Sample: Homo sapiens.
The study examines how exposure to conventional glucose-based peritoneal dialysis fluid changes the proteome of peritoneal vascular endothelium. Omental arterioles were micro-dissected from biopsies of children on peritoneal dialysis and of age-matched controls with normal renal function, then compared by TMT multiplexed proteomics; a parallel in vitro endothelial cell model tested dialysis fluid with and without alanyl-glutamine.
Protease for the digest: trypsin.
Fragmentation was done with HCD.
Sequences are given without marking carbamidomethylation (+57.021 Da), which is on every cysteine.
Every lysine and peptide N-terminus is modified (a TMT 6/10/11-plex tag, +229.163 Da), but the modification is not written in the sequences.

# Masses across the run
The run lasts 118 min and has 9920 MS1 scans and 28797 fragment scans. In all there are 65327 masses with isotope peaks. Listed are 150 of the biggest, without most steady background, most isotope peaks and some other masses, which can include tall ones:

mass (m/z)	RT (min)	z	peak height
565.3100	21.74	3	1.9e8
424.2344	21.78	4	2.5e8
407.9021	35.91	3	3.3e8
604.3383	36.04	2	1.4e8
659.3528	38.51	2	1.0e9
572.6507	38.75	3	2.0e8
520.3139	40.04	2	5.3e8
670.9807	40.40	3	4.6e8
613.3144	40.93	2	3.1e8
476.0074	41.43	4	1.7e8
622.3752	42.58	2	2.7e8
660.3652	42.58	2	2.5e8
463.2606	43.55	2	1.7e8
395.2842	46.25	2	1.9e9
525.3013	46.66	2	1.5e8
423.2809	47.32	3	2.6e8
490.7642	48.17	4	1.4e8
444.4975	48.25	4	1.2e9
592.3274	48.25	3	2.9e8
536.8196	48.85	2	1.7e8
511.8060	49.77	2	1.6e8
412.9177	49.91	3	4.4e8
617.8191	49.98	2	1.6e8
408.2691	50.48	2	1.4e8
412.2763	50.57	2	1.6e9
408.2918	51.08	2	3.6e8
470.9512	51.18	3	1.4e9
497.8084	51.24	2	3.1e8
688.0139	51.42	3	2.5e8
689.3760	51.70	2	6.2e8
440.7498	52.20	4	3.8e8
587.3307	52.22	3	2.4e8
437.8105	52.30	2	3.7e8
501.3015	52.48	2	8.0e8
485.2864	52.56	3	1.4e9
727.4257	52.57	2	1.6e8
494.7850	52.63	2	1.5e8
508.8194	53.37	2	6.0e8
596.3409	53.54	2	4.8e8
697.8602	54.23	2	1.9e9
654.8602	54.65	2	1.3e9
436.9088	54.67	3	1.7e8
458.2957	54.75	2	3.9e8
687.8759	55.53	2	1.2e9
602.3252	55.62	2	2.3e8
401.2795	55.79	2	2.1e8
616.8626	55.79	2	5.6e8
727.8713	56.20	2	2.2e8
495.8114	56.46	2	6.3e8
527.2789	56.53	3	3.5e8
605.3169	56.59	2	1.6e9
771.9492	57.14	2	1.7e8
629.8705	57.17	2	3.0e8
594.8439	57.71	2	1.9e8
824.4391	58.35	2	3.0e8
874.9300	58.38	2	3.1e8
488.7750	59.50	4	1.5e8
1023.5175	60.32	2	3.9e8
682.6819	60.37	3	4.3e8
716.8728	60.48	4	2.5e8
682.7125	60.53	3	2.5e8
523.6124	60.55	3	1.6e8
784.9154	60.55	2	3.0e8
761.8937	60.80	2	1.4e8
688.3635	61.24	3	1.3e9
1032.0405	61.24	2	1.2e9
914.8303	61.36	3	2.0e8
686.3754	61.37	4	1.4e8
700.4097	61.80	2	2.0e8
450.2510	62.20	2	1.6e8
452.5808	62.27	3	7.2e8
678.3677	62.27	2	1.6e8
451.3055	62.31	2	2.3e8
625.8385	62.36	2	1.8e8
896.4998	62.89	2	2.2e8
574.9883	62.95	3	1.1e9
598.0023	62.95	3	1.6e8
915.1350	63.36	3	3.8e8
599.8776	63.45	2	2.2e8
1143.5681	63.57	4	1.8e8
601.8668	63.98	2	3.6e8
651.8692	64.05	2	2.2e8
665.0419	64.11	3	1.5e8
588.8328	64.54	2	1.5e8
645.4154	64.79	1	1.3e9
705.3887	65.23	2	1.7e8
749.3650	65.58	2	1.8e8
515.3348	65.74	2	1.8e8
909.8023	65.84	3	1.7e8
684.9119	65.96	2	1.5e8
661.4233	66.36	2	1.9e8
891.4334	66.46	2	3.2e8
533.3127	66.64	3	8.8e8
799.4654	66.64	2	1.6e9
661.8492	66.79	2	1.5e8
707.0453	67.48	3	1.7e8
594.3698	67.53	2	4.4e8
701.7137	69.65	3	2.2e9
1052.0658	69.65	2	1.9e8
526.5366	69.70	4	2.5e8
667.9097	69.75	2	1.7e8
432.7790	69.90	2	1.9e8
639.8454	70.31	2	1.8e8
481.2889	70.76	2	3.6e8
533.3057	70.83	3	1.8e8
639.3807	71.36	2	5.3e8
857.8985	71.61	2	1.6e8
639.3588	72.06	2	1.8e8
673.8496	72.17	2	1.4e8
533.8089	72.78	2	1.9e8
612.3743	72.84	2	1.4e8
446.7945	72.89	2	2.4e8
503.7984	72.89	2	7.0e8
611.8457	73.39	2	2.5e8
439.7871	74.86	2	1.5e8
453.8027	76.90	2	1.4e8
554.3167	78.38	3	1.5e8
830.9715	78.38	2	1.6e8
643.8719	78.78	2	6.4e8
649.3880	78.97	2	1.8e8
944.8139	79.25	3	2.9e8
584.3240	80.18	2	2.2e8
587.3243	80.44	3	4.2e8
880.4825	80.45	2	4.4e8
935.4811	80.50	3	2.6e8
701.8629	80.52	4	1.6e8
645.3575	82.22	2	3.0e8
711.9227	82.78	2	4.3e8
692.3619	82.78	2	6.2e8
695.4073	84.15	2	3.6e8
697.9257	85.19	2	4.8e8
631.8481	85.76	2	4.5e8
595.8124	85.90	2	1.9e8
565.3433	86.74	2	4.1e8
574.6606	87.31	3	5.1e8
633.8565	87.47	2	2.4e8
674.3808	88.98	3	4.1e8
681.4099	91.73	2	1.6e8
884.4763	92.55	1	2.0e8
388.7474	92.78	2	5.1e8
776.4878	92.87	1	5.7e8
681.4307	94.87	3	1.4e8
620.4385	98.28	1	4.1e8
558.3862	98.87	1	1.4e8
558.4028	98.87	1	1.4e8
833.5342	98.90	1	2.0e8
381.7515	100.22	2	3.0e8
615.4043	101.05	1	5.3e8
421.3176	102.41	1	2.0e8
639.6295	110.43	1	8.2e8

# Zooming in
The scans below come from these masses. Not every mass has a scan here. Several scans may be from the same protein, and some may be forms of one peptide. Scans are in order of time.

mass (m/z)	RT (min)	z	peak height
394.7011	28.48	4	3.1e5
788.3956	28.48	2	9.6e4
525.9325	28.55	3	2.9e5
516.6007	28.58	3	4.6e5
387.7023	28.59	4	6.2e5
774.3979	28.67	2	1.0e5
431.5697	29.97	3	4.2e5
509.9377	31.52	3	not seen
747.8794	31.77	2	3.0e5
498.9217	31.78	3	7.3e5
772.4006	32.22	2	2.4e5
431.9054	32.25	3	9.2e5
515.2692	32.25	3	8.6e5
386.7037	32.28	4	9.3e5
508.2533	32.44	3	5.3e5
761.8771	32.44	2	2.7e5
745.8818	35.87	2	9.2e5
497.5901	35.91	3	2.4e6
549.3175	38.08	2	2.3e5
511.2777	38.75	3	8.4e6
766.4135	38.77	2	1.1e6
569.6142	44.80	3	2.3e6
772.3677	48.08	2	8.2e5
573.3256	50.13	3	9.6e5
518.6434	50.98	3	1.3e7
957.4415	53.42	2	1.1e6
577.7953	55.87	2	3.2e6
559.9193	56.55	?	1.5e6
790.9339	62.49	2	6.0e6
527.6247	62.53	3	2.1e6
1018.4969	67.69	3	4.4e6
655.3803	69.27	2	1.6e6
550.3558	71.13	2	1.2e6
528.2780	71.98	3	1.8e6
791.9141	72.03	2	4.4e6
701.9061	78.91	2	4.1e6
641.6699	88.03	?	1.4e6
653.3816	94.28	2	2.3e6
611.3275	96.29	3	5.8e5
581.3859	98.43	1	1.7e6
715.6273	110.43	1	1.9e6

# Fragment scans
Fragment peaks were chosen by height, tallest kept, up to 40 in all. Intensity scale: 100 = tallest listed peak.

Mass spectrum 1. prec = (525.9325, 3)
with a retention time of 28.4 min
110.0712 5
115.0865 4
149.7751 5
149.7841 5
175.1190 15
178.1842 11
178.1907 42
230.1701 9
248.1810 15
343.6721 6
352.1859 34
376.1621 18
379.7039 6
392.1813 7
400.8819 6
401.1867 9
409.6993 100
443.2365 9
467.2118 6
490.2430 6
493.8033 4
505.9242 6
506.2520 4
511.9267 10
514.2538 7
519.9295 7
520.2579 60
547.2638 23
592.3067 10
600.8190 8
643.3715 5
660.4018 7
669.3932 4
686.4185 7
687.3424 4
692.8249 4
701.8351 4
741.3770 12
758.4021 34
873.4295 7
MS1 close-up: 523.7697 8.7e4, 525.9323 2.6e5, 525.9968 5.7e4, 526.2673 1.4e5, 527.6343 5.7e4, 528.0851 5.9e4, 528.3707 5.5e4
Peak assignments: 409.6993 y6 2+, 520.2579 parent-NH3 3+, 352.1859 y5 2+, 758.4021 b5, 547.2638 y4, 376.1621 y2-NH3, 175.1190 y1, 741.3770 b5-NH3, 592.3067 b9 2+, 401.1867 y6-NH3 2+, 230.1701 intact tag, 873.4295 b6, 519.9295 parent-H2O 3+, 379.7039 b5 2+, 490.2430 y3, 343.6721 y5-NH3 2+, 467.2118 y7 2+, 643.3715 b4, 692.8249 b10-NH3 2+
What it could be:
1) RGAEDDRGPW(+31.99)R [highly likely, 90%]
Protein: Eukaryotic translation initiation factor 3 subunit A (EIF3A, Q14152)

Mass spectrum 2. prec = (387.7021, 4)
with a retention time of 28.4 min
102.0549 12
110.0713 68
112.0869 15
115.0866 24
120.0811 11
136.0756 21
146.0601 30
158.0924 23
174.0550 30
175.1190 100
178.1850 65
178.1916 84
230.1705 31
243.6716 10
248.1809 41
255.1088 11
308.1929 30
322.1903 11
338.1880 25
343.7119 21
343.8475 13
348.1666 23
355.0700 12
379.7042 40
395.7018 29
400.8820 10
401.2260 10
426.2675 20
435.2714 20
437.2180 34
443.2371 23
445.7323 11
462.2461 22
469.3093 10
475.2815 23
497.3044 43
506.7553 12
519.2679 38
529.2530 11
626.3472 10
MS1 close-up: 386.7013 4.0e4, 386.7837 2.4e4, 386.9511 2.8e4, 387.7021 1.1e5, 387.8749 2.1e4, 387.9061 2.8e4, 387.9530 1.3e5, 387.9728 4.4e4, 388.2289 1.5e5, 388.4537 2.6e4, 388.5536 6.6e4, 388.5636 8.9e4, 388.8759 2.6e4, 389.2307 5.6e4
Compared with scan 1, this peptide measures about 28.00 Da lighter. The peaks in common include that scan's b5 2+ and y1. Shifted by that mass, divided by the ion's charge: scan 1's y3 to 462.2461, y4 to 519.2679, y5 2+ to 338.1880, y6 2+ to 395.7018.
Peak assignments: 175.1190 y1, 497.3044 b3-NH3, 379.7042 b5 2+, 519.2679 y4, 437.2180 b6 2+, 230.1705 intact tag, 395.7018 y6 2+, 338.1880 y5 2+, 158.0924 y1-NH3, 348.1666 y2-NH3, 462.2461 y3, 426.2675 b2-NH3, 112.0869 imm. R-NH3, 343.8475 b7 3+, 102.0549 imm. E, 506.7553 b7-NH3 2+, 322.1903 b4 2+, 626.3472 b4-NH3
What it could be:
1) RGAEDDRGPW(+3.99)R [highly likely, 90%]
Protein: Eukaryotic translation initiation factor 3 subunit A (EIF3A, Q14152)

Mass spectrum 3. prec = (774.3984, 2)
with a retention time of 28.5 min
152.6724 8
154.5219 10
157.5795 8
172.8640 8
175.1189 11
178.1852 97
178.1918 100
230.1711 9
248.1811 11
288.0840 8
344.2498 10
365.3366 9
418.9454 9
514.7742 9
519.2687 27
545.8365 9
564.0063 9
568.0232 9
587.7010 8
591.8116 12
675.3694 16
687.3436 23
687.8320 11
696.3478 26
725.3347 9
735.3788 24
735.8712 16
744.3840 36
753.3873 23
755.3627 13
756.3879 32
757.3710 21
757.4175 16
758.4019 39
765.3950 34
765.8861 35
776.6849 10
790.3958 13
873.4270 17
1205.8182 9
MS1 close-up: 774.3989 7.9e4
Peak assignments: 758.4019 b5, 765.8861 parent-NH3 2+, 765.3950 parent-H2O 2+, 519.2687 y4, 687.3436 b10 2+, 873.4270 b6, 675.3694 y5, 790.3958 y6, 175.1189 y1, 230.1711 intact tag
What it could be:
1) RGAEDDRGPW(+3.99)R [about even, 40%]
Protein: Eukaryotic translation initiation factor 3 subunit A (EIF3A, Q14152), if the peptide is right

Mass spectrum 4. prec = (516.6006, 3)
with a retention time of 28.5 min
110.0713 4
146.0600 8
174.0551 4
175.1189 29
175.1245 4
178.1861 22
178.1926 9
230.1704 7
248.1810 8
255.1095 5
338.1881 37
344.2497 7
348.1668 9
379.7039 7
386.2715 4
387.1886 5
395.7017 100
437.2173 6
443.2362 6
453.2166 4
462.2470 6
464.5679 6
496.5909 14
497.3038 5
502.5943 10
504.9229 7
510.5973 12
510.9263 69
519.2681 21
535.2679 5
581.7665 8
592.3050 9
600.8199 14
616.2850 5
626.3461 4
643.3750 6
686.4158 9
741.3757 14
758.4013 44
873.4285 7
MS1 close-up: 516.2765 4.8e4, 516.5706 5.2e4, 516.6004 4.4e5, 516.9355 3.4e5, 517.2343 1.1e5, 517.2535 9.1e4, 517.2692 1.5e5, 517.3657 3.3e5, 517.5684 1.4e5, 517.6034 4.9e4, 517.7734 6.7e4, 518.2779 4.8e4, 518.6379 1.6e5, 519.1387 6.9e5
The same neutral mass as scan 2, at another charge and at about the same time. Shared peaks include that scan's b5 2+, b6 2+, y1, y3, y4, y5 2+ and y6 2+.
Peak assignments: 395.7017 y6 2+, 510.9263 parent-NH3 3+, 758.4013 b5, 338.1881 y5 2+, 175.1189 y1, 519.2681 y4, 741.3757 b5-NH3, 510.5973 parent-H2O 3+, 592.3050 b9 2+, 348.1668 y2-NH3, 581.7665 y10 2+, 379.7039 b5 2+, 230.1704 intact tag, 873.4285 b6, 643.3750 b4, 462.2470 y3, 437.2173 b6 2+, 387.1886 y6-NH3 2+, 497.3038 b3-NH3, 535.2679 b8-NH3 2+, 453.2166 y7 2+, 626.3461 b4-NH3, 386.2715 b1
What it could be:
1) RGAEDDRGPW(+3.99)R [highly likely, 90%]
Protein: Eukaryotic translation initiation factor 3 subunit A (EIF3A, Q14152)

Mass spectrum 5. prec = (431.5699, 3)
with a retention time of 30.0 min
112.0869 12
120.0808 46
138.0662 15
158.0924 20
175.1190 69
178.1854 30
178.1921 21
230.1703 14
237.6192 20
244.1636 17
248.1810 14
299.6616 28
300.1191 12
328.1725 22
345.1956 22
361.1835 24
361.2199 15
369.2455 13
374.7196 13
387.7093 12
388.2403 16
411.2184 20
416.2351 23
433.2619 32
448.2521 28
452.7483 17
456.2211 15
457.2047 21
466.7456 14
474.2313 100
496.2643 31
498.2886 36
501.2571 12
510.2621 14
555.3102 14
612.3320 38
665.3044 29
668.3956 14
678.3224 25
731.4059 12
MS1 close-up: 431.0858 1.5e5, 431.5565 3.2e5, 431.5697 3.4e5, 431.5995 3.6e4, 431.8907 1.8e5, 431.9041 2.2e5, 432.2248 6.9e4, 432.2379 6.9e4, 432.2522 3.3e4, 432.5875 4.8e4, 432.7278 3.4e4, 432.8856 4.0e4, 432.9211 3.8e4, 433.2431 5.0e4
Peak assignments: 175.1190 y1, 498.2886 b2-NH3, 665.3044 y6, 448.2521 y4, 158.0924 y1-NH3, 361.2199 y3, 466.7456 b6 2+, 668.3956 b4-NH3, 510.2621 b7 2+, 230.1703 intact tag, 501.2571 b7-H2O 2+, 112.0869 imm. R-NH3
What it could be:
1) RELGCSSVR [almost certain, 99%]
Protein: Ketosamine-3-kinase (FN3KRP, Q9HA64)

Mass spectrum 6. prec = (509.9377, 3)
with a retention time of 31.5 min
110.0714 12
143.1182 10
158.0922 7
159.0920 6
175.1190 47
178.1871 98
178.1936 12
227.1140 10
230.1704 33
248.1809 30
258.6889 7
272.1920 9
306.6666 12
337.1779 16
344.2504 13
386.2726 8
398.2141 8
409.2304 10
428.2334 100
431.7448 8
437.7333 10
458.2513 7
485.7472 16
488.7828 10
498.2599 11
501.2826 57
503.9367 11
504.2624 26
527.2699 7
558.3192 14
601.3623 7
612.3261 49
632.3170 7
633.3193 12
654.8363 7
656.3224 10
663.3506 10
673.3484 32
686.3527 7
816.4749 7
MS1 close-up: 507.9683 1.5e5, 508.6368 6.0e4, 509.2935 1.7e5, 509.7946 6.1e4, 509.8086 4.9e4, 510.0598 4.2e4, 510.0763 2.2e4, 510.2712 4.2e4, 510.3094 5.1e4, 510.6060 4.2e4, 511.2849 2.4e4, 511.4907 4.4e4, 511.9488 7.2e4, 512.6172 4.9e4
Peak assignments: 428.2334 y7 2+, 612.3261 y5, 175.1190 y1, 230.1704 intact tag, 673.3484 b4, 504.2624 parent-NH3 3+, 337.1779 b4 2+, 485.7472 y8 2+, 558.3192 b3, 306.6666 y5 2+, 498.2599 b7-H2O 2+, 503.9367 parent-H2O 3+, 656.3224 b4-NH3, 386.2726 b1, 398.2141 int(SRPG), 158.0922 y1-NH3, 527.2699 b8-NH3 2+, 458.2513 y3, 159.0920 imm. W
What it could be:
1) RGDDSRPGPWR [almost certain, 99%]
Protein: Eukaryotic translation initiation factor 3 subunit A (EIF3A, Q14152)

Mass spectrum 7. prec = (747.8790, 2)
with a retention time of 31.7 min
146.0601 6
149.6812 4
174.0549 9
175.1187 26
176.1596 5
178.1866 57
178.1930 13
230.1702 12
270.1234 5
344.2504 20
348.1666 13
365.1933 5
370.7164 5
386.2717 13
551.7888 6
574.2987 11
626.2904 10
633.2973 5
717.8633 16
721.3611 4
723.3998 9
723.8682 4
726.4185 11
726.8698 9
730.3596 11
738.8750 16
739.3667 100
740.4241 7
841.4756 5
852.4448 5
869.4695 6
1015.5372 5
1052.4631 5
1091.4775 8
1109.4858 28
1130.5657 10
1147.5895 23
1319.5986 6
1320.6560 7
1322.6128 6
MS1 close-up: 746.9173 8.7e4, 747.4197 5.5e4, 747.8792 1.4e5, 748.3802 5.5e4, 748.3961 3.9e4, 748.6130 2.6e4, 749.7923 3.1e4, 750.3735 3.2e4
Peak assignments: 739.3667 parent-NH3 2+, 1109.4858 y10, 175.1187 y1, 738.8750 parent-H2O 2+, 386.2717 b1, 348.1666 y2-NH3, 230.1702 intact tag, 626.2904 y5, 1130.5657 b9, 723.3998 b5-NH3, 1091.4775 y10-H2O, 740.4241 b5, 869.4695 b6, 852.4448 b6-NH3, 370.7164 b5 2+, 365.1933 y2, 841.4756 a6, 1052.4631 y9
What it could be:
1) RGPAEESSSW(+3.99)R [highly likely, 90%]
Protein: Eukaryotic translation initiation factor 3 subunit A (EIF3A, Q14152)

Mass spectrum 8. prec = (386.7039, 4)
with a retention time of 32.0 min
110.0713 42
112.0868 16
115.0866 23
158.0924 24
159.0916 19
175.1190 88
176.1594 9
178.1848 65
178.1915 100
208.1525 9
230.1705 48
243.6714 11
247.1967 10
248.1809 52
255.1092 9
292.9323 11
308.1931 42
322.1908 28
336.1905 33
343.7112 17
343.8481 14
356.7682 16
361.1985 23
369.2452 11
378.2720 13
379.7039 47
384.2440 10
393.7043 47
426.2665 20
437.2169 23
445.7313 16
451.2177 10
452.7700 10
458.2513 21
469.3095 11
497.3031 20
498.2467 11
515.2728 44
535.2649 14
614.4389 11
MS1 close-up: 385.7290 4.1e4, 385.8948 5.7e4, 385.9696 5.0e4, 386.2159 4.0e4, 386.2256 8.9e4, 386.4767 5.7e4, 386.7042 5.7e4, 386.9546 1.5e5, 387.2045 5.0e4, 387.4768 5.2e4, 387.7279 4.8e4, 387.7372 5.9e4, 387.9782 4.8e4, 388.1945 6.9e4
Relative to scan 2, this peptide measures about 3.99 Da lighter. Shared peaks include that scan's b4 2+, b5 2+, b6 2+, b7 3+ and y1. Moved by the same mass, divided by the ion's charge: that scan's y3 to 458.2513, y4 to 515.2728, y5 2+ to 336.1905, y6 2+ to 393.7043.
Peak assignments: 175.1190 y1, 230.1705 intact tag, 379.7039 b5 2+, 393.7043 y6 2+, 515.2728 y4, 336.1905 y5 2+, 322.1908 b4 2+, 158.0924 y1-NH3, 437.2169 b6 2+, 361.1985 y2, 458.2513 y3, 497.3031 b3-NH3, 426.2665 b2-NH3, 159.0916 imm. W, 112.0868 imm. R-NH3, 343.8481 b7 3+, 535.2649 b8-NH3 2+, 498.2467 y4-NH3, 451.2177 y7 2+
What it could be:
1) RGAEDDRGPWR [almost certain, 99%]
Protein: Eukaryotic translation initiation factor 3 subunit A (EIF3A, Q14152)

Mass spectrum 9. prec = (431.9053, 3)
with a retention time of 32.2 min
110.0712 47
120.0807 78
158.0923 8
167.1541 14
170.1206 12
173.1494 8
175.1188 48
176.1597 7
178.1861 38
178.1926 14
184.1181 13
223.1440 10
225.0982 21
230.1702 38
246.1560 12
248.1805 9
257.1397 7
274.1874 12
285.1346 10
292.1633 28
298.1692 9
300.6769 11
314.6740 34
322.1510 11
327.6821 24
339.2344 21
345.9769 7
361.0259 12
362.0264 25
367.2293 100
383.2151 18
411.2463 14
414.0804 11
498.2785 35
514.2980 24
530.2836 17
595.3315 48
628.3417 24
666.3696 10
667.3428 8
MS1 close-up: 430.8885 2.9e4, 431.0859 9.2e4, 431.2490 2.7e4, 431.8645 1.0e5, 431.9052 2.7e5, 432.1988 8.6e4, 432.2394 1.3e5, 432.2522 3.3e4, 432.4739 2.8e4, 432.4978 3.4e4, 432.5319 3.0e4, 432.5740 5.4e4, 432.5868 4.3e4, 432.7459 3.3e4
Peak assignments: 367.2293 b1, 120.0807 imm. F, 595.3315 y5, 175.1188 y1, 110.0712 imm. H, 230.1702 intact tag, 498.2785 y4, 314.6740 b3 2+, 514.2980 b2, 628.3417 b3, 339.2344 a1, 225.0982 int(SH), 411.2463 y3, 184.1181 b1 2+, 274.1874 y2, 322.1510 int(PSH), 666.3696 y6, 298.1692 y5 2+, 158.0923 y1-NH3
What it could be:
1) HFNAPSHVR [almost certain, 99%]
Protein: Ribosomal protein uL24-like (RPL26L1, Q9UNX3)

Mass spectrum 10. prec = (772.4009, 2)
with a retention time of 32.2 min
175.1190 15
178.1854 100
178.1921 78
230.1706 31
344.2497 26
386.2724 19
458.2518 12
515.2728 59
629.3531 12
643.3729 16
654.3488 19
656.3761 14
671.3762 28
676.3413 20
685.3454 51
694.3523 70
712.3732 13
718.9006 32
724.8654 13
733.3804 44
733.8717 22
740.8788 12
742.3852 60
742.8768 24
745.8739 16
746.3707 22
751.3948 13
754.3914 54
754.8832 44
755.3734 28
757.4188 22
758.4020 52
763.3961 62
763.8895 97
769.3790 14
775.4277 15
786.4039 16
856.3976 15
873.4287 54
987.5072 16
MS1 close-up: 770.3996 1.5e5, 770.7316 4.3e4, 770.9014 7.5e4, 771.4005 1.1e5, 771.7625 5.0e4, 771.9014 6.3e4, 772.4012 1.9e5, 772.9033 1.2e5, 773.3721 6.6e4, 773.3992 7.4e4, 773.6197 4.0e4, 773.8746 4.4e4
Same neutral mass as scan 8, in a different charge state and at about the same time. The peaks in common include that scan's y1, y3 and y4.
Peak assignments: 763.8895 parent-NH3 2+, 763.3961 parent-H2O 2+, 515.2728 y4, 873.4287 b6, 758.4020 b5, 685.3454 b10 2+, 230.1706 intact tag, 671.3762 y5, 676.3413 b10-H2O 2+, 386.2724 b1, 654.3488 y5-NH3, 786.4039 y6, 643.3729 b4, 175.1190 y1, 856.3976 b6-NH3, 769.3790 y6-NH3, 458.2518 y3
What it could be:
1) RGAEDDRGPWR [almost certain, 99%]
Protein: Eukaryotic translation initiation factor 3 subunit A (EIF3A, Q14152)

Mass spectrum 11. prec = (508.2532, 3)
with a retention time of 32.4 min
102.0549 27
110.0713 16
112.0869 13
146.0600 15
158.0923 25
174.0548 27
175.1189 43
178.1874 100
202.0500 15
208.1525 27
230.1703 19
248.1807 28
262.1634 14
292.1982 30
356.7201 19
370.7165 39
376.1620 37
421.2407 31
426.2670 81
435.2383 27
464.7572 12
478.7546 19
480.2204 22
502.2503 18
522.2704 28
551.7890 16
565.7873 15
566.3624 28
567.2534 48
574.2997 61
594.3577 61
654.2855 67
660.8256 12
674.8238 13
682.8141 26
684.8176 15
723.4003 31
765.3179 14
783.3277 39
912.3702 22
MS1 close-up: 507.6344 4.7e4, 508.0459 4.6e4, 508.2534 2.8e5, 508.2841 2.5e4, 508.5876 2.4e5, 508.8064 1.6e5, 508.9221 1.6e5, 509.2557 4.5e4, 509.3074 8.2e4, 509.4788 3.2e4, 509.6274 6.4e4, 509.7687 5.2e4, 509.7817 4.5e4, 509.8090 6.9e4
Compared with scan 7, this peptide measures about 27.99 Da heavier. Shared peaks include that scan's b5 2+ and y1. Moved by the same mass: scan 7's y5 to 654.2855.
Peak assignments: 426.2670 b2-NH3, 654.2855 y5, 594.3577 b4-NH3, 567.2534 y4, 175.1189 y1, 370.7165 b5 2+, 783.3277 y6, 376.1620 y2-NH3, 723.4003 b5-NH3, 522.2704 b8 2+, 102.0549 imm. E, 435.2383 b6 2+, 158.0923 y1-NH3, 480.2204 y3, 912.3702 y7, 478.7546 b7 2+, 230.1703 intact tag, 502.2503 parent-H2O 3+, 565.7873 b9 2+, 262.1634 b3-NH3 2+, 765.3179 y6-H2O, 674.8238 b10 2+, 112.0869 imm. R-NH3
What it could be:
1) RGPAEESSSW(+31.99)R [highly likely, 90%]
Protein: Eukaryotic translation initiation factor 3 subunit A (EIF3A, Q14152)

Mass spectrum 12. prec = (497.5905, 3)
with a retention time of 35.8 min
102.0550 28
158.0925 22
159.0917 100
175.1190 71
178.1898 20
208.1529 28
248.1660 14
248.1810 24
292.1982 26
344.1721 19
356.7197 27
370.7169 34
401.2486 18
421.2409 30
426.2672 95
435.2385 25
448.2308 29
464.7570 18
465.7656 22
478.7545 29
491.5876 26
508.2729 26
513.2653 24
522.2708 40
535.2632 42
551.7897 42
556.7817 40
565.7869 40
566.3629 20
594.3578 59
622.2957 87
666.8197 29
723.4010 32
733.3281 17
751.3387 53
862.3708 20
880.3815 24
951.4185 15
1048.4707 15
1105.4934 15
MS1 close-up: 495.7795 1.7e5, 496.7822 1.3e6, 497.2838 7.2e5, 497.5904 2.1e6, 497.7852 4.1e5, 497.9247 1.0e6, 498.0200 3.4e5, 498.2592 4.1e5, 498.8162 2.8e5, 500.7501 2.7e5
Compared with scan 7, the neutral mass is about 3.99 Da lighter. Recurring here: scan 7's b5 2+ and y1. Shifted by that mass: that scan's y5 to 622.2957, y9 to 1048.4707, y10 to 1105.4934.
Peak assignments: 159.0917 imm. W, 426.2672 b2-NH3, 622.2957 y5, 175.1190 y1, 594.3578 b4-NH3, 751.3387 y6, 535.2632 y4, 556.7817 b9-H2O 2+, 522.2708 b8 2+, 565.7869 b9 2+, 370.7169 b5 2+, 723.4010 b5-NH3, 448.2308 y3, 478.7545 b7 2+, 102.0550 imm. E, 491.5876 parent-H2O 3+, 435.2385 b6 2+, 880.3815 y7, 513.2653 b8-H2O 2+, 158.0925 y1-NH3, 862.3708 y7-H2O, 344.1721 y2-NH3, 733.3281 y6-H2O, 951.4185 y8, 1105.4934 y10, 1048.4707 y9
What it could be:
1) RGPAEESSSWR [almost certain, 99%]
Protein: Eukaryotic translation initiation factor 3 subunit A (EIF3A, Q14152)

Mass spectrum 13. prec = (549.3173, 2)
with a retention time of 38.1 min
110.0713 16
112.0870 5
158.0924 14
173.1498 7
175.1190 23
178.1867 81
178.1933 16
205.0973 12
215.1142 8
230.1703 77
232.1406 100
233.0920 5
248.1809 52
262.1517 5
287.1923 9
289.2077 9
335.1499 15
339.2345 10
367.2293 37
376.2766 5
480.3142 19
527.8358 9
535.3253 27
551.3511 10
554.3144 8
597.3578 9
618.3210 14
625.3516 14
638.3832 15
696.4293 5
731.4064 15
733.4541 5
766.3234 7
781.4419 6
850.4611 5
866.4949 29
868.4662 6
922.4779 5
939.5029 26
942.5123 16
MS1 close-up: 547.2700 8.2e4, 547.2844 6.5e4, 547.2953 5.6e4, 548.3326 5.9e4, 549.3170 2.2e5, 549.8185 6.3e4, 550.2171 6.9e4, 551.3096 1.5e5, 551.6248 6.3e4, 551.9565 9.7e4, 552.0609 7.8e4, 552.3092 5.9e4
Peak assignments: 232.1406 y2, 230.1703 intact tag, 367.2293 b1, 866.4949 b6, 175.1190 y1, 480.3142 b2, 110.0713 imm. H, 638.3832 b4, 731.4064 y7, 158.0924 y1-NH3, 618.3210 y6, 551.3511 b3, 339.2345 a1, 215.1142 y2-NH3, 733.4541 b5-H2O, 112.0870 imm. R-NH3
What it could be:
1) HIASIDGR [almost certain, 99%]
Protein: Mitochondrial carrier homolog 2 (MTCH2, Q9Y6C9)

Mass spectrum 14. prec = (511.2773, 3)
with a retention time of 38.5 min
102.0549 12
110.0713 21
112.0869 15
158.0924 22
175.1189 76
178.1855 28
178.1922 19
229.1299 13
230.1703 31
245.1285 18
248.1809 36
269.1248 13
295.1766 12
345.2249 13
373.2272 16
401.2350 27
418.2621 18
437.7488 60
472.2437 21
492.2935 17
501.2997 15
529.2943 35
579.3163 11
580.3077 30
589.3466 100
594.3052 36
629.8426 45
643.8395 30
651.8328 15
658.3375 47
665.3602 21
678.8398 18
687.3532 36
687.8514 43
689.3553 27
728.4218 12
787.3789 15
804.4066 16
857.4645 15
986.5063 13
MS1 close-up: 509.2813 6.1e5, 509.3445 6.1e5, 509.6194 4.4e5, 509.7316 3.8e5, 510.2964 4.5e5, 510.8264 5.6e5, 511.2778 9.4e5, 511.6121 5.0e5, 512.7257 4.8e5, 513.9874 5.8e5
Peak assignments: 589.3466 y5, 175.1189 y1, 437.7488 y7 2+, 658.3375 b5, 594.3052 b9 2+, 529.2943 b4, 230.1703 intact tag, 643.8395 b10 2+, 401.2350 b3, 158.0924 y1-NH3, 472.2437 b7 2+, 245.1285 int(PF), 492.2935 y4, 373.2272 y6 2+, 857.4645 y7-NH3, 787.3789 b6, 501.2997 a4, 112.0869 imm. R-NH3, 345.2249 y3, 986.5063 y8-NH3, 229.1299 y2-NH3, 728.4218 y6-NH3, 102.0549 imm. E, 295.1766 y5 2+
What it could be:
1) GGGQEERPFVAR [almost certain, 99%]
Protein: Ketosamine-3-kinase (FN3KRP, Q9HA64)

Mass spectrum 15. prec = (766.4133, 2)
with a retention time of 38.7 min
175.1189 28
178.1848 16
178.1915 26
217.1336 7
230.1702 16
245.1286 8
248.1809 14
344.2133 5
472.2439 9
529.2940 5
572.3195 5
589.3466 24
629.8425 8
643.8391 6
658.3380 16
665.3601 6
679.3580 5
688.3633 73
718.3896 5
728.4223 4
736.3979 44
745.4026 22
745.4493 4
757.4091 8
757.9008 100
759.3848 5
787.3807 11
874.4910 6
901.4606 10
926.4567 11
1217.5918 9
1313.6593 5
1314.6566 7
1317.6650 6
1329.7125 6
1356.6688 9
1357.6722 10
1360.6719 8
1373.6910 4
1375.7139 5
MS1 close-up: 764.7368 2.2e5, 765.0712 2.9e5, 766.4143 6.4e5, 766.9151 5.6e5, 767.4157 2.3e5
Same neutral mass as scan 14, at another charge and at about the same time. The peaks in common include scan 14's b4, b5, b6, b7 2+, b10 2+, y1 and y5.
Peak assignments: 757.9008 parent-NH3 2+, 175.1189 y1, 589.3466 y5, 230.1702 intact tag, 658.3380 b5, 787.3807 b6, 926.4567 b7-NH3, 472.2439 b7 2+, 757.4091 parent-H2O 2+, 245.1286 int(PF), 217.1336 int(PF-CO), 643.8391 b10 2+, 874.4910 y7, 759.3848 a6, 679.3580 b11 2+, 529.2940 b4, 572.3195 y5-NH3, 344.2133 b2, 728.4223 y6-NH3, 745.4493 y6
What it could be:
1) GGGQEERPFVAR [almost certain, 99%]
Protein: Ketosamine-3-kinase (FN3KRP, Q9HA64)

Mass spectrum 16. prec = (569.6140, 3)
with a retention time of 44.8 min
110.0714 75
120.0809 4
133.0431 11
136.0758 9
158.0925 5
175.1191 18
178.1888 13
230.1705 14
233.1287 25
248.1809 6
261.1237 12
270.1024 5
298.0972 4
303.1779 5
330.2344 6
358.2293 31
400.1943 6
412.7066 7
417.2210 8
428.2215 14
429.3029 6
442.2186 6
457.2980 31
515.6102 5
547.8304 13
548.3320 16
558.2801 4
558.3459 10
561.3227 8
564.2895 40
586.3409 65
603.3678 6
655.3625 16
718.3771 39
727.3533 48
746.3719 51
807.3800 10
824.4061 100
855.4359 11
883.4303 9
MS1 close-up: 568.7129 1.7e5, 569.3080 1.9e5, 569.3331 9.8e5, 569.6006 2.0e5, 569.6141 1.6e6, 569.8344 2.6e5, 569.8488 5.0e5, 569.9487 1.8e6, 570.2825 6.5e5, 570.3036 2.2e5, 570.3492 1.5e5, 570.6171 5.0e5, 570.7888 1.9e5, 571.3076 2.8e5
Peak assignments: 824.4061 y6, 110.0714 imm. H, 586.3409 b3, 746.3719 b4, 727.3533 y5, 564.2895 y4, 718.3771 a4, 457.2980 b2, 358.2293 b1, 233.1287 int(PY-CO), 175.1191 y1, 230.1705 intact tag, 261.1237 int(PY), 855.4359 a5, 133.0431 imm. C(cam), 807.3800 y6-NH3, 558.3459 a3, 883.4303 b5, 136.0758 imm. Y, 417.2210 y3, 412.7066 y6 2+, 400.1943 y3-NH3, 330.2344 a1, 429.3029 a2, 442.2186 b5 2+, 158.0925 y1-NH3, 303.1779 y2, 270.1024 int(CH-CO), 298.0972 int(CH), 120.0809 imm. F
What it could be:
1) QVECHPYFNQR [almost certain, 99%]
Protein: Aldo-keto reductase family 1 member C1 (AKR1C1, Q04828) (or a close relative)

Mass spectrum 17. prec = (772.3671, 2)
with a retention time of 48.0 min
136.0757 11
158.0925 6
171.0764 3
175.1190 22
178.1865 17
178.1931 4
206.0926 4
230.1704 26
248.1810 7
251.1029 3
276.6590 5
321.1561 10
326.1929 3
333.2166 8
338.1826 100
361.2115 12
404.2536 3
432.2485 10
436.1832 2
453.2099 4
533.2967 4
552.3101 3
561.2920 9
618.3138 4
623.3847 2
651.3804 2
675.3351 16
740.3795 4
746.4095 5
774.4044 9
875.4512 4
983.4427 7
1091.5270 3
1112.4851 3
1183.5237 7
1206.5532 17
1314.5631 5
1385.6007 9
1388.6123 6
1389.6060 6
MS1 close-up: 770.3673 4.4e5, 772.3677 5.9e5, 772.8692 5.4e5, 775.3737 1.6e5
Peak assignments: 338.1826 y2, 230.1704 intact tag, 175.1190 y1, 1206.5532 b10, 675.3351 b5, 361.2115 b1, 136.0757 imm. Y, 321.1561 y2-NH3, 432.2485 b2, 561.2920 b3, 774.4044 b6, 333.2166 a1, 1183.5237 y11, 983.4427 y9, 158.0925 y1-NH3, 746.4095 a6, 453.2099 y3, 618.3138 b4, 875.4512 b7, 533.2967 a3, 1091.5270 b9, 404.2536 a2, 1112.4851 y10, 436.1832 y3-NH3
What it could be:
1) MAEGGVTSEDYR [almost certain, 99%]
Protein: Ataxin-3 (ATXN3, P54252)

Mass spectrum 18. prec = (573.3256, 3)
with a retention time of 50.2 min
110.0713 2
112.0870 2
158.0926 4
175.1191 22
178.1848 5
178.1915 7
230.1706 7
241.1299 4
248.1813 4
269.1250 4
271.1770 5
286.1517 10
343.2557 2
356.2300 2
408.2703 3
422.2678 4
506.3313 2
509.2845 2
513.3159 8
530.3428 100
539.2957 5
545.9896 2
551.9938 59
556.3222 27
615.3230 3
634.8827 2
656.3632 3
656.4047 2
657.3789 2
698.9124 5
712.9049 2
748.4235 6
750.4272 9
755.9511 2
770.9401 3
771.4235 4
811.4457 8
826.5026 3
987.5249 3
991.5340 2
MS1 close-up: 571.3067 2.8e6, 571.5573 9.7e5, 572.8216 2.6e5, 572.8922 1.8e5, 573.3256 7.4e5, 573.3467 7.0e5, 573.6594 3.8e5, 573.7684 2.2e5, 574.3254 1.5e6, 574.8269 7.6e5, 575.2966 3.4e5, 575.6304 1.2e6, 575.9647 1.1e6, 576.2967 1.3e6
Peak assignments: 551.9938 parent-CH4SO 3+, 175.1191 y1, 811.4457 y8-CH4SO, 230.1706 intact tag, 698.9124 b12 2+, 422.2678 b6 2+, 158.0926 y1-NH3, 826.5026 b6-NH3, 615.3230 y6-CH4SO, 343.2557 b1, 634.8827 b10 2+, 112.0870 imm. R-NH3
What it could be:
1) LLSGSRPVTQAGM(+15.99)R [highly likely, 90%]
Protein: Isoform 1 of Complement decay-accelerating factor (CD55, P08174-2)

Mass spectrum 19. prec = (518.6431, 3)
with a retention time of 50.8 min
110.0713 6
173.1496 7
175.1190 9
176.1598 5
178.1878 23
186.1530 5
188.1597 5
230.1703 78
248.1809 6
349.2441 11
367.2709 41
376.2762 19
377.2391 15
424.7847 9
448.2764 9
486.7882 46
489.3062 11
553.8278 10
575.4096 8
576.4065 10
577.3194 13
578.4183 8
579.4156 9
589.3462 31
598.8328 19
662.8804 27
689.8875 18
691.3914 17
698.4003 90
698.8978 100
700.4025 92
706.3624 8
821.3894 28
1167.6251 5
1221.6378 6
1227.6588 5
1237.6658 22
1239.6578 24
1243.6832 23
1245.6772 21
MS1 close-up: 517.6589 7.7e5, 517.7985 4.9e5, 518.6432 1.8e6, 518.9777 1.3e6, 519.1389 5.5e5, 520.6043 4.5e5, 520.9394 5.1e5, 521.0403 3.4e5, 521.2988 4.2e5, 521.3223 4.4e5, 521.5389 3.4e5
Peak assignments: 230.1703 intact tag, 367.2709 y2 2+, 589.3462 y6 2+, 821.3894 b5, 376.2762 y1, 377.2391 b1, 577.3194 b3, 349.2441 a1, 489.3062 y4 2+, 553.8278 y5 2+, 424.7847 y3 2+, 448.2764 b2, 706.3624 b4
What it could be:
1) FAEEDKK [almost certain, 99%]
Protein: Endoplasmic reticulum chaperone BiP (HSPA5, P11021)

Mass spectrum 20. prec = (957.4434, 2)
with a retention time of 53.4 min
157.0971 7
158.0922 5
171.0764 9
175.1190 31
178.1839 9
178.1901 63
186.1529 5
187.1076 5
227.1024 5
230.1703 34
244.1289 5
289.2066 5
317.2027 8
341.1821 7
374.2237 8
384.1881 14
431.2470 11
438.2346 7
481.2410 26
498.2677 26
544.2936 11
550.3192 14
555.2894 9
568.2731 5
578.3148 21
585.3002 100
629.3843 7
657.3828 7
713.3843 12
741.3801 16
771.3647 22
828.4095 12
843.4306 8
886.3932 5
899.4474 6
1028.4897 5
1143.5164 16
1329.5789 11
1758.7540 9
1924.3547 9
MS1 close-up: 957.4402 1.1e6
Peak assignments: 585.3002 y5, 230.1703 intact tag, 175.1190 y1, 481.2410 y4-NH3, 498.2677 y4, 771.3647 y7, 578.3148 b4, 741.3801 b5, 1143.5164 b9, 384.1881 y3-NH3, 550.3192 a4, 828.4095 b6, 713.3843 a5, 1329.5789 b11, 431.2470 b3, 317.2027 b1, 374.2237 b2, 899.4474 b7, 289.2066 a1, 1028.4897 b8, 886.3932 y8, 227.1024 int(PE), 158.0922 y1-NH3, 568.2731 y5-NH3
What it could be:
1) SGGFYSAEDADSPPER [almost certain, 99%]
Protein: Spermatogenesis-associated protein 20 (SPATA20, Q8TB22)

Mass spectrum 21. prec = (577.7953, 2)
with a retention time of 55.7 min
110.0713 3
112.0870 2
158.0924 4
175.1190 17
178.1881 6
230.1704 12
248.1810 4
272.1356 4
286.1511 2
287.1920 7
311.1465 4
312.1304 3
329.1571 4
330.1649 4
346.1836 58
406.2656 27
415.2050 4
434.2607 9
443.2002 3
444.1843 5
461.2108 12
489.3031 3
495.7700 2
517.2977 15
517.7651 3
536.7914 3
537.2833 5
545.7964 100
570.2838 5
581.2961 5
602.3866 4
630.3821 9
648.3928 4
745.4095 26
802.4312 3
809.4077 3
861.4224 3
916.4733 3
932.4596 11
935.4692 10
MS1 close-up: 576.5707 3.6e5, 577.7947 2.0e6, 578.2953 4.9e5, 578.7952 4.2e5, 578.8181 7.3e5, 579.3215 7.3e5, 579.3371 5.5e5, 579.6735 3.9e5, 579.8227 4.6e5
Peak assignments: 545.7964 parent-CH4SO 2+, 346.1836 y3, 406.2656 a2, 745.4095 b5-CH4SO, 175.1190 y1, 517.2977 b3-CH4SO, 461.2108 y4, 230.1704 intact tag, 630.3821 b4-CH4SO, 434.2607 b2, 287.1920 b1, 581.2961 b3, 444.1843 y4-NH3, 329.1571 y3-NH3, 158.0924 y1-NH3, 272.1356 y2-NH3, 802.4312 b6-CH4SO, 916.4733 b7-CH4SO, 809.4077 b5, 443.2002 y4-H2O, 112.0870 imm. R-NH3
What it could be:
1) GFM(+15.99)IN(+0.98)GNR [almost certain, 99%]
Protein: NADH dehydrogenase [ubiquinone] 1 alpha subcomplex assembly factor 3 (NDUFAF3, Q9BU61)

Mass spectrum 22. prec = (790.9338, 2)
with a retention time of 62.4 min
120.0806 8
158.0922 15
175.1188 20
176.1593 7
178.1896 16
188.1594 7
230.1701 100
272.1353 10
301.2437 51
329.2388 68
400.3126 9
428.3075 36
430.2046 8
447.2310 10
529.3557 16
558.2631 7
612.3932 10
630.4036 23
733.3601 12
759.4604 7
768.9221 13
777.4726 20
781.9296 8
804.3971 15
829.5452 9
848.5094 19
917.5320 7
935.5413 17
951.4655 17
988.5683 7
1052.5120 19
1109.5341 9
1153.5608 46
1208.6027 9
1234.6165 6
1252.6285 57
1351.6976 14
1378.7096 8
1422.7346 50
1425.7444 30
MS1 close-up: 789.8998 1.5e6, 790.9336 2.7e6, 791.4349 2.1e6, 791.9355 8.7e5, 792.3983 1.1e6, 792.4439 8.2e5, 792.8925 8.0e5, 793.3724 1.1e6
Peak assignments: 230.1701 intact tag, 329.2388 b1, 1252.6285 y13, 301.2437 a1, 1153.5608 y12, 428.3075 b2, 630.4036 b4, 777.4726 b5, 175.1188 y1, 1052.5120 y11, 848.5094 b6, 935.5413 b7, 951.4655 y10, 529.3557 b3, 804.3971 y9, 158.0922 y1-NH3, 733.3601 y8, 447.2310 y5, 272.1353 y3-NH3, 612.3932 b4-H2O, 400.3126 a2, 120.0806 imm. F, 430.2046 y5-NH3, 781.9296 parent-H2O 2+, 558.2631 y6-NH3, 917.5320 b7-H2O, 759.4604 b5-H2O, 988.5683 b8-H2O, 1234.6165 y13-H2O
What it could be:
1) VVTTFASAQGTGGR [almost certain, 99%]
Protein: Protein 4.2 (EPB42, P16452)

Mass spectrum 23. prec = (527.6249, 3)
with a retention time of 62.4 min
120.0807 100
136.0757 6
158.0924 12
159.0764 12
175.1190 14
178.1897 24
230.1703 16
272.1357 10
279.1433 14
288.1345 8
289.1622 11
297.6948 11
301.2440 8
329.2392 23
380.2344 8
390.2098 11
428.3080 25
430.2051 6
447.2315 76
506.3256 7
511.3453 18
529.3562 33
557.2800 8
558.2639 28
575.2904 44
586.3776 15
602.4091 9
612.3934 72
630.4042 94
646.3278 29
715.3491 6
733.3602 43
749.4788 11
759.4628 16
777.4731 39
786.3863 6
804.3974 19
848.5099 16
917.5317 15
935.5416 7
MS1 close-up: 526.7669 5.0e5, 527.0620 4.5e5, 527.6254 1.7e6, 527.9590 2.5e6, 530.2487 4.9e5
Same neutral mass as scan 22, in a different charge state and at about the same time. Shared peaks include that scan's b4, b5, b6, b7, y1, y5, y8 and y9.
Peak assignments: 120.0807 imm. F, 630.4042 b4, 447.2315 y5, 612.3934 b4-H2O, 575.2904 y6, 733.3602 y8, 777.4731 b5, 529.3562 b3, 646.3278 y7, 558.2639 y6-NH3, 428.3080 b2, 329.2392 b1, 804.3974 y9, 511.3453 b3-H2O, 759.4628 b5-H2O, 230.1703 intact tag, 848.5099 b6, 917.5317 b7-H2O, 175.1190 y1, 279.1433 y6-H2O 2+, 159.0764 int(AS), 158.0924 y1-NH3, 289.1622 y3, 390.2098 y4, 749.4788 a5, 272.1357 y3-NH3, 602.4091 a4, 557.2800 y6-H2O, 301.2440 a1, 935.5416 b7, 430.2051 y5-NH3, 786.3863 y9-H2O, 715.3491 y8-H2O
What it could be:
1) VVTTFASAQGTGGR [almost certain, 99%]
Protein: Protein 4.2 (EPB42, P16452)

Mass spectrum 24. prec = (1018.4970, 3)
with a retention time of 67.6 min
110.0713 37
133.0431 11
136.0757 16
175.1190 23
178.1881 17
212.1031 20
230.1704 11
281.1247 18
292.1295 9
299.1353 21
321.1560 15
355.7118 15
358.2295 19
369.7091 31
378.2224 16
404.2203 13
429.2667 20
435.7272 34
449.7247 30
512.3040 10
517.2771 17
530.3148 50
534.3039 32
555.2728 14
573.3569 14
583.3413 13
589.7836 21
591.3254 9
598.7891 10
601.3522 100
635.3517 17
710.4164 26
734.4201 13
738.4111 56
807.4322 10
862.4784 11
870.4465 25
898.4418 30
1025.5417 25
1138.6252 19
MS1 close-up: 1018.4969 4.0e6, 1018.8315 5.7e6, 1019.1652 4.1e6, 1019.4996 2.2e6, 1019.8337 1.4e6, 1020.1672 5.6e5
Peak assignments: 601.3522 b4, 738.4111 b5, 530.3148 b3, 110.0713 imm. H, 534.3039 y4, 369.7091 b5 2+, 898.4418 b6, 449.7247 b6 2+, 710.4164 a5, 1025.5417 y8, 870.4465 a6, 175.1190 y1, 589.7836 b9-H2O 2+, 299.1353 int(PNS), 212.1031 int(PN), 429.2667 b2, 1138.6252 y9, 358.2295 b1, 281.1247 int(PNS-H2O), 517.2771 y4-NH3, 635.3517 y5, 136.0757 imm. Y, 321.1560 y2-NH3, 573.3569 a4, 555.2728 b8 2+, 583.3413 b4-H2O, 734.4201 y6, 862.4784 y7, 230.1704 intact tag, 133.0431 imm. C(cam), 512.3040 b3-H2O, 598.7891 b9 2+, 292.1295 int(YQ)
What it could be:
1) QATAHCPNSYVNNNDIYQVTPVYR [almost certain, 99%]
Protein: Tubulointerstitial nephritis antigen-like (TINAGL1, Q9GZM7)

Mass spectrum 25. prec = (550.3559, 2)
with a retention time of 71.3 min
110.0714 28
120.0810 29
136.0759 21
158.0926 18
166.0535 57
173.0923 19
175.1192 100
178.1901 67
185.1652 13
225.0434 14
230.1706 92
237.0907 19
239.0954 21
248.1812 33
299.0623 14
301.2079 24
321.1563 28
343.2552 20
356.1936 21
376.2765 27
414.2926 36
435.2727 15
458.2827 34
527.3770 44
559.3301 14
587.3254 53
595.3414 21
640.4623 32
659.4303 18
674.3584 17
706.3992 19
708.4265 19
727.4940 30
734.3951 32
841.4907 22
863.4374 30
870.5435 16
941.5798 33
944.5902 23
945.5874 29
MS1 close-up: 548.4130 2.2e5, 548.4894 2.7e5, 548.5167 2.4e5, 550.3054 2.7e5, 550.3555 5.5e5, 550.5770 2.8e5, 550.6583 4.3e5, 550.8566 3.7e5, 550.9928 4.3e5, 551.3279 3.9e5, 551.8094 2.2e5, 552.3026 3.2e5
Peak assignments: 175.1192 y1, 230.1706 intact tag, 527.3770 b3, 414.2926 b2, 640.4623 b4, 727.4940 b5, 301.2079 b1, 356.1936 y3-NH3, 158.0926 y1-NH3
What it could be:
1) ALIISPTR [about even, 50%]
2) ALILSPTR [about even, 50%]
The sequence fits with Ile and with Leu.
Protein: Probable ATP-dependent RNA helicase DDX52 (DDX52, Q9Y2R4) (or a close relative)

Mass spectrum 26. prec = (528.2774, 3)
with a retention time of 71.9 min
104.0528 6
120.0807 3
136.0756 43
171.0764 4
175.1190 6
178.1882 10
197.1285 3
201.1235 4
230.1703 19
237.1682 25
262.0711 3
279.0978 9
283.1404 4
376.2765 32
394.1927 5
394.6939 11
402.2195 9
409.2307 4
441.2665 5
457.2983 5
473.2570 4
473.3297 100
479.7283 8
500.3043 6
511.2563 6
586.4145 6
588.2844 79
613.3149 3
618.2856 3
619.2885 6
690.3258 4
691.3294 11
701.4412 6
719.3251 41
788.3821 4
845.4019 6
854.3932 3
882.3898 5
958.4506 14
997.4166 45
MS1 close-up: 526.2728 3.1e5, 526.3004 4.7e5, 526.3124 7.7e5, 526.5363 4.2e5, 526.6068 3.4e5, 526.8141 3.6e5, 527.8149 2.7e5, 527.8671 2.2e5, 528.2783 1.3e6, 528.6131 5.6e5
Peak assignments: 473.3297 y2, 588.2844 b4, 997.4166 b7, 136.0756 imm. Y, 719.3251 b5, 376.2765 y1, 237.1682 y2 2+, 230.1703 intact tag, 691.3294 a5, 402.2195 b2, 279.0978 int(YD), 701.4412 y4, 586.4145 y3, 104.0528 imm. M, 882.3898 b6, 473.2570 b3, 854.3932 a6
What it could be:
1) GDADMYDLPK [almost certain, 99%]
Protein: Emerin (EMD, P50402)

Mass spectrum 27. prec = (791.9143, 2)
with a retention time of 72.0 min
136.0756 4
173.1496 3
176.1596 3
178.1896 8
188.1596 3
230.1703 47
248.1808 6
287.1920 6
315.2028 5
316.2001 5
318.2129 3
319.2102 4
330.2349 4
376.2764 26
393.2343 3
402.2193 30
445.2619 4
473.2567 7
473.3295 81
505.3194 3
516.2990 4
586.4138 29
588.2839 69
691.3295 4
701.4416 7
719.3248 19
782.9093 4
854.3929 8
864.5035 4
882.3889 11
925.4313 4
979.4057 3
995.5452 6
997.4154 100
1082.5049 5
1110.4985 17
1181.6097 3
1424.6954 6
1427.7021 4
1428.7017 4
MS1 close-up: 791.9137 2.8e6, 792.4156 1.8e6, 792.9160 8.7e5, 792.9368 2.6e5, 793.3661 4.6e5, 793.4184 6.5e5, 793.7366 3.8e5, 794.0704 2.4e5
The same neutral mass as scan 26, in a different charge state and at about the same time. The peaks in common include that scan's b4, b5, b6, b7, y1, y2, y3 and y4.
Peak assignments: 997.4154 b7, 473.3295 y2, 588.2839 b4, 230.1703 intact tag, 402.2193 b2, 586.4138 y3, 376.2764 y1, 719.3248 b5, 1110.4985 b8, 882.3889 b6, 854.3929 a6, 701.4416 y4, 473.2567 b3, 995.5452 y6, 287.1920 b1, 1082.5049 a8, 691.3295 a5, 782.9093 parent-H2O 2+, 136.0756 imm. Y, 864.5035 y5, 445.2619 a3, 1181.6097 y8, 979.4057 b7-H2O
What it could be:
1) GDADMYDLPK [almost certain, 99%]
Protein: Emerin (EMD, P50402)

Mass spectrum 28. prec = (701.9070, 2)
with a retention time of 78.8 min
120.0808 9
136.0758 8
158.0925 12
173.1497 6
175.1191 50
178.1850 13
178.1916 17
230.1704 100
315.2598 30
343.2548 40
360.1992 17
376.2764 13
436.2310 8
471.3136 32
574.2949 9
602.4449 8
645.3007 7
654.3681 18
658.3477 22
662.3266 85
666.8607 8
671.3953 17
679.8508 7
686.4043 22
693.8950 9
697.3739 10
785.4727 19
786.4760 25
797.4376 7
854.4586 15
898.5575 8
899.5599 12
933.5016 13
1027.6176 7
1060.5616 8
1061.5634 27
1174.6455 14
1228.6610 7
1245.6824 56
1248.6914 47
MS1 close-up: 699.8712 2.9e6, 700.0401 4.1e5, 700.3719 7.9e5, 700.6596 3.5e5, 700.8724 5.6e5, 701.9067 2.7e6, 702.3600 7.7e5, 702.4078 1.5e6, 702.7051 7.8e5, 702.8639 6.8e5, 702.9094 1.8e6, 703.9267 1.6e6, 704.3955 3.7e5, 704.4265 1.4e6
Peak assignments: 230.1704 intact tag, 175.1191 y1, 343.2548 b1, 471.3136 b2, 315.2598 a1, 686.4043 b4, 785.4727 b5, 158.0925 y1-NH3, 898.5575 b6, 1060.5616 y9
What it could be:
1) LQSQVLQAMR [almost certain, 99%]
Protein: NADH dehydrogenase [ubiquinone] 1 alpha subcomplex assembly factor 3 (NDUFAF3, Q9BU61)

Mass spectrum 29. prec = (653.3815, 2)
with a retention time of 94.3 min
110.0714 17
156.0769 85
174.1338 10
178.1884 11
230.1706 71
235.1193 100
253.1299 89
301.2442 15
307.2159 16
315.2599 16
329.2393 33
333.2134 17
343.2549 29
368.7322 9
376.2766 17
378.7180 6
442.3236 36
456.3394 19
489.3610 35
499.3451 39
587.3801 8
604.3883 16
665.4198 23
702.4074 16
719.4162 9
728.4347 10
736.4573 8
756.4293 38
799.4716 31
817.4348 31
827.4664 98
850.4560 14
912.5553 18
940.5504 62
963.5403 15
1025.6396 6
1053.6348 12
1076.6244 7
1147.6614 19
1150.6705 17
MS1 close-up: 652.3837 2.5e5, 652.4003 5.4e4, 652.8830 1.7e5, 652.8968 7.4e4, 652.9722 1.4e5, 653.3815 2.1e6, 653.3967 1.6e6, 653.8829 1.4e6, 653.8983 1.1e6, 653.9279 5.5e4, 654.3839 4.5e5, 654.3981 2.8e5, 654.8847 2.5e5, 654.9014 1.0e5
Peak assignments: 235.1193 y2-H2O, 827.4664 b6, 253.1299 y2, 156.0769 y1, 230.1706 intact tag, 940.5504 b7, 499.3451 b3, 756.4293 b5, 442.3236 b2, 329.2393 b1, 799.4716 a6, 912.5553 a7, 110.0714 imm. H, 301.2442 a1, 1053.6348 b8, 728.4347 a5, 1025.6396 a8
What it could be:
1) VLGPCALLPH [almost certain, 99%]
Protein: NADH dehydrogenase [ubiquinone] 1 alpha subcomplex assembly factor 3 (NDUFAF3, Q9BU61)

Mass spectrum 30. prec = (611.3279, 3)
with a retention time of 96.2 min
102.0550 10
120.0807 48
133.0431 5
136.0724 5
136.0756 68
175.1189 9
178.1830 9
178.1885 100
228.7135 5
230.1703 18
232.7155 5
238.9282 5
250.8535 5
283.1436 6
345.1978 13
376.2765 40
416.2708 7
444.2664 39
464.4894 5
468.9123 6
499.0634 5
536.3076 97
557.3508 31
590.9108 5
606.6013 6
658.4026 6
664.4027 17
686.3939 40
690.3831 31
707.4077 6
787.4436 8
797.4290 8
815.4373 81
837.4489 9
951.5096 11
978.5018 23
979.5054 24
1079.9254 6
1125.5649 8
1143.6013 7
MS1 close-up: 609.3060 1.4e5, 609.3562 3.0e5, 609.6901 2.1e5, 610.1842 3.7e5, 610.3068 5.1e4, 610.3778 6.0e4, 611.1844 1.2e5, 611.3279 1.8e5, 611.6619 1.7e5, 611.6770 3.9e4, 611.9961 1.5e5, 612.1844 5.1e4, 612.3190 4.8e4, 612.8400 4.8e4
Peak assignments: none made
What it could be: no peptide assigned

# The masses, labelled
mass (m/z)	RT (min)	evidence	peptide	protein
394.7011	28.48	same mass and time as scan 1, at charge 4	RGAEDDRGPW(+31.99)R	EIF3A
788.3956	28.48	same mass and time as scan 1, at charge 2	RGAEDDRGPW(+31.99)R	EIF3A
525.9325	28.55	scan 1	RGAEDDRGPW(+31.99)R	EIF3A
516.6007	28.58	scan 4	RGAEDDRGPW(+3.99)R	EIF3A
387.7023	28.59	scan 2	RGAEDDRGPW(+3.99)R	EIF3A
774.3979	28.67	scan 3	RGAEDDRGPW(+3.99)R (only a guess)	EIF3A, if the peptide is right
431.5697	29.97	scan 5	RELGCSSVR	FN3KRP
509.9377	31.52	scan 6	RGDDSRPGPWR	EIF3A
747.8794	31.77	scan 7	RGPAEESSSW(+3.99)R	EIF3A
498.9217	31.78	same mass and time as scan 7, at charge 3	RGPAEESSSW(+3.99)R	EIF3A
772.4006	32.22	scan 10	RGAEDDRGPWR	EIF3A
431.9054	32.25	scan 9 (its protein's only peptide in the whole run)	HFNAPSHVR	RPL26L1 (rests on one peptide)
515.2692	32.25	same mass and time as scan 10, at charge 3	RGAEDDRGPWR	EIF3A
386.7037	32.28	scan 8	RGAEDDRGPWR	EIF3A
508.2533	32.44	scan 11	RGPAEESSSW(+31.99)R	EIF3A
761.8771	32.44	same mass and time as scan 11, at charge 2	RGPAEESSSW(+31.99)R	EIF3A
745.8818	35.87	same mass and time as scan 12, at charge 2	RGPAEESSSWR	EIF3A
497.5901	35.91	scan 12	RGPAEESSSWR	EIF3A
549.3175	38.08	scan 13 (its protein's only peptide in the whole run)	HIASIDGR	MTCH2 (rests on one peptide)
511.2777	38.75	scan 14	GGGQEERPFVAR	FN3KRP
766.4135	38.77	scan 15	GGGQEERPFVAR	FN3KRP
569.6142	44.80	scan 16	QVECHPYFNQR	AKR1C1 (or a close relative)
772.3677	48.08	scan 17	MAEGGVTSEDYR	ATXN3
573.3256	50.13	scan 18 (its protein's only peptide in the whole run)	LLSGSRPVTQAGM(+15.99)R	CD55 (rests on one peptide)
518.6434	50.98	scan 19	FAEEDKK	HSPA5
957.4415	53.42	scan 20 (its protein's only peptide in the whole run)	SGGFYSAEDADSPPER	SPATA20 (rests on one peptide)
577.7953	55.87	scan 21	GFM(+15.99)IN(+0.98)GNR	NDUFAF3
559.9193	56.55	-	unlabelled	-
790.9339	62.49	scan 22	VVTTFASAQGTGGR	EPB42
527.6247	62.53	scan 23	VVTTFASAQGTGGR	EPB42
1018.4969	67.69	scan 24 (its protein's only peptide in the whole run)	QATAHCPNSYVNNNDIYQVTPVYR	TINAGL1 (rests on one peptide)
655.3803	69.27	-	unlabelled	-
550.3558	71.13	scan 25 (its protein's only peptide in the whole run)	ALIISPTR (I or L uncertain)	DDX52 (or a close relative) (rests on one peptide)
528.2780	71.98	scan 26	GDADMYDLPK	EMD
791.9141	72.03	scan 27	GDADMYDLPK	EMD
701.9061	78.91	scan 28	LQSQVLQAMR	NDUFAF3
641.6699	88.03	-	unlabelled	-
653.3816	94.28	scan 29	VLGPCALLPH	NDUFAF3
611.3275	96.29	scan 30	unlabelled	-
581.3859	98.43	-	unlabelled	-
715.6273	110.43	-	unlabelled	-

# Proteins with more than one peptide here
- Scans 1, 2, 4, 6, 7, 8, 10, 11 and 12: 3 peptides of Eukaryotic translation initiation factor 3 subunit A (EIF3A, Q14152). These scans cover residues 1131-1141, 1160-1170 and 1250-1260 of its 1382 residues. Scan 3 may belong here too.
- Scans 5, 14 and 15: 2 peptides of Ketosamine-3-kinase (FN3KRP, Q9HA64). These scans cover residues 7-15 and 131-142 of its 309 residues.
- Scans 21, 28 and 29: 3 peptides of NADH dehydrogenase [ubiquinone] 1 alpha subcomplex assembly factor 3 (NDUFAF3, Q9BU61). These scans cover residues 67-84 and 126-135 of its 184 residues.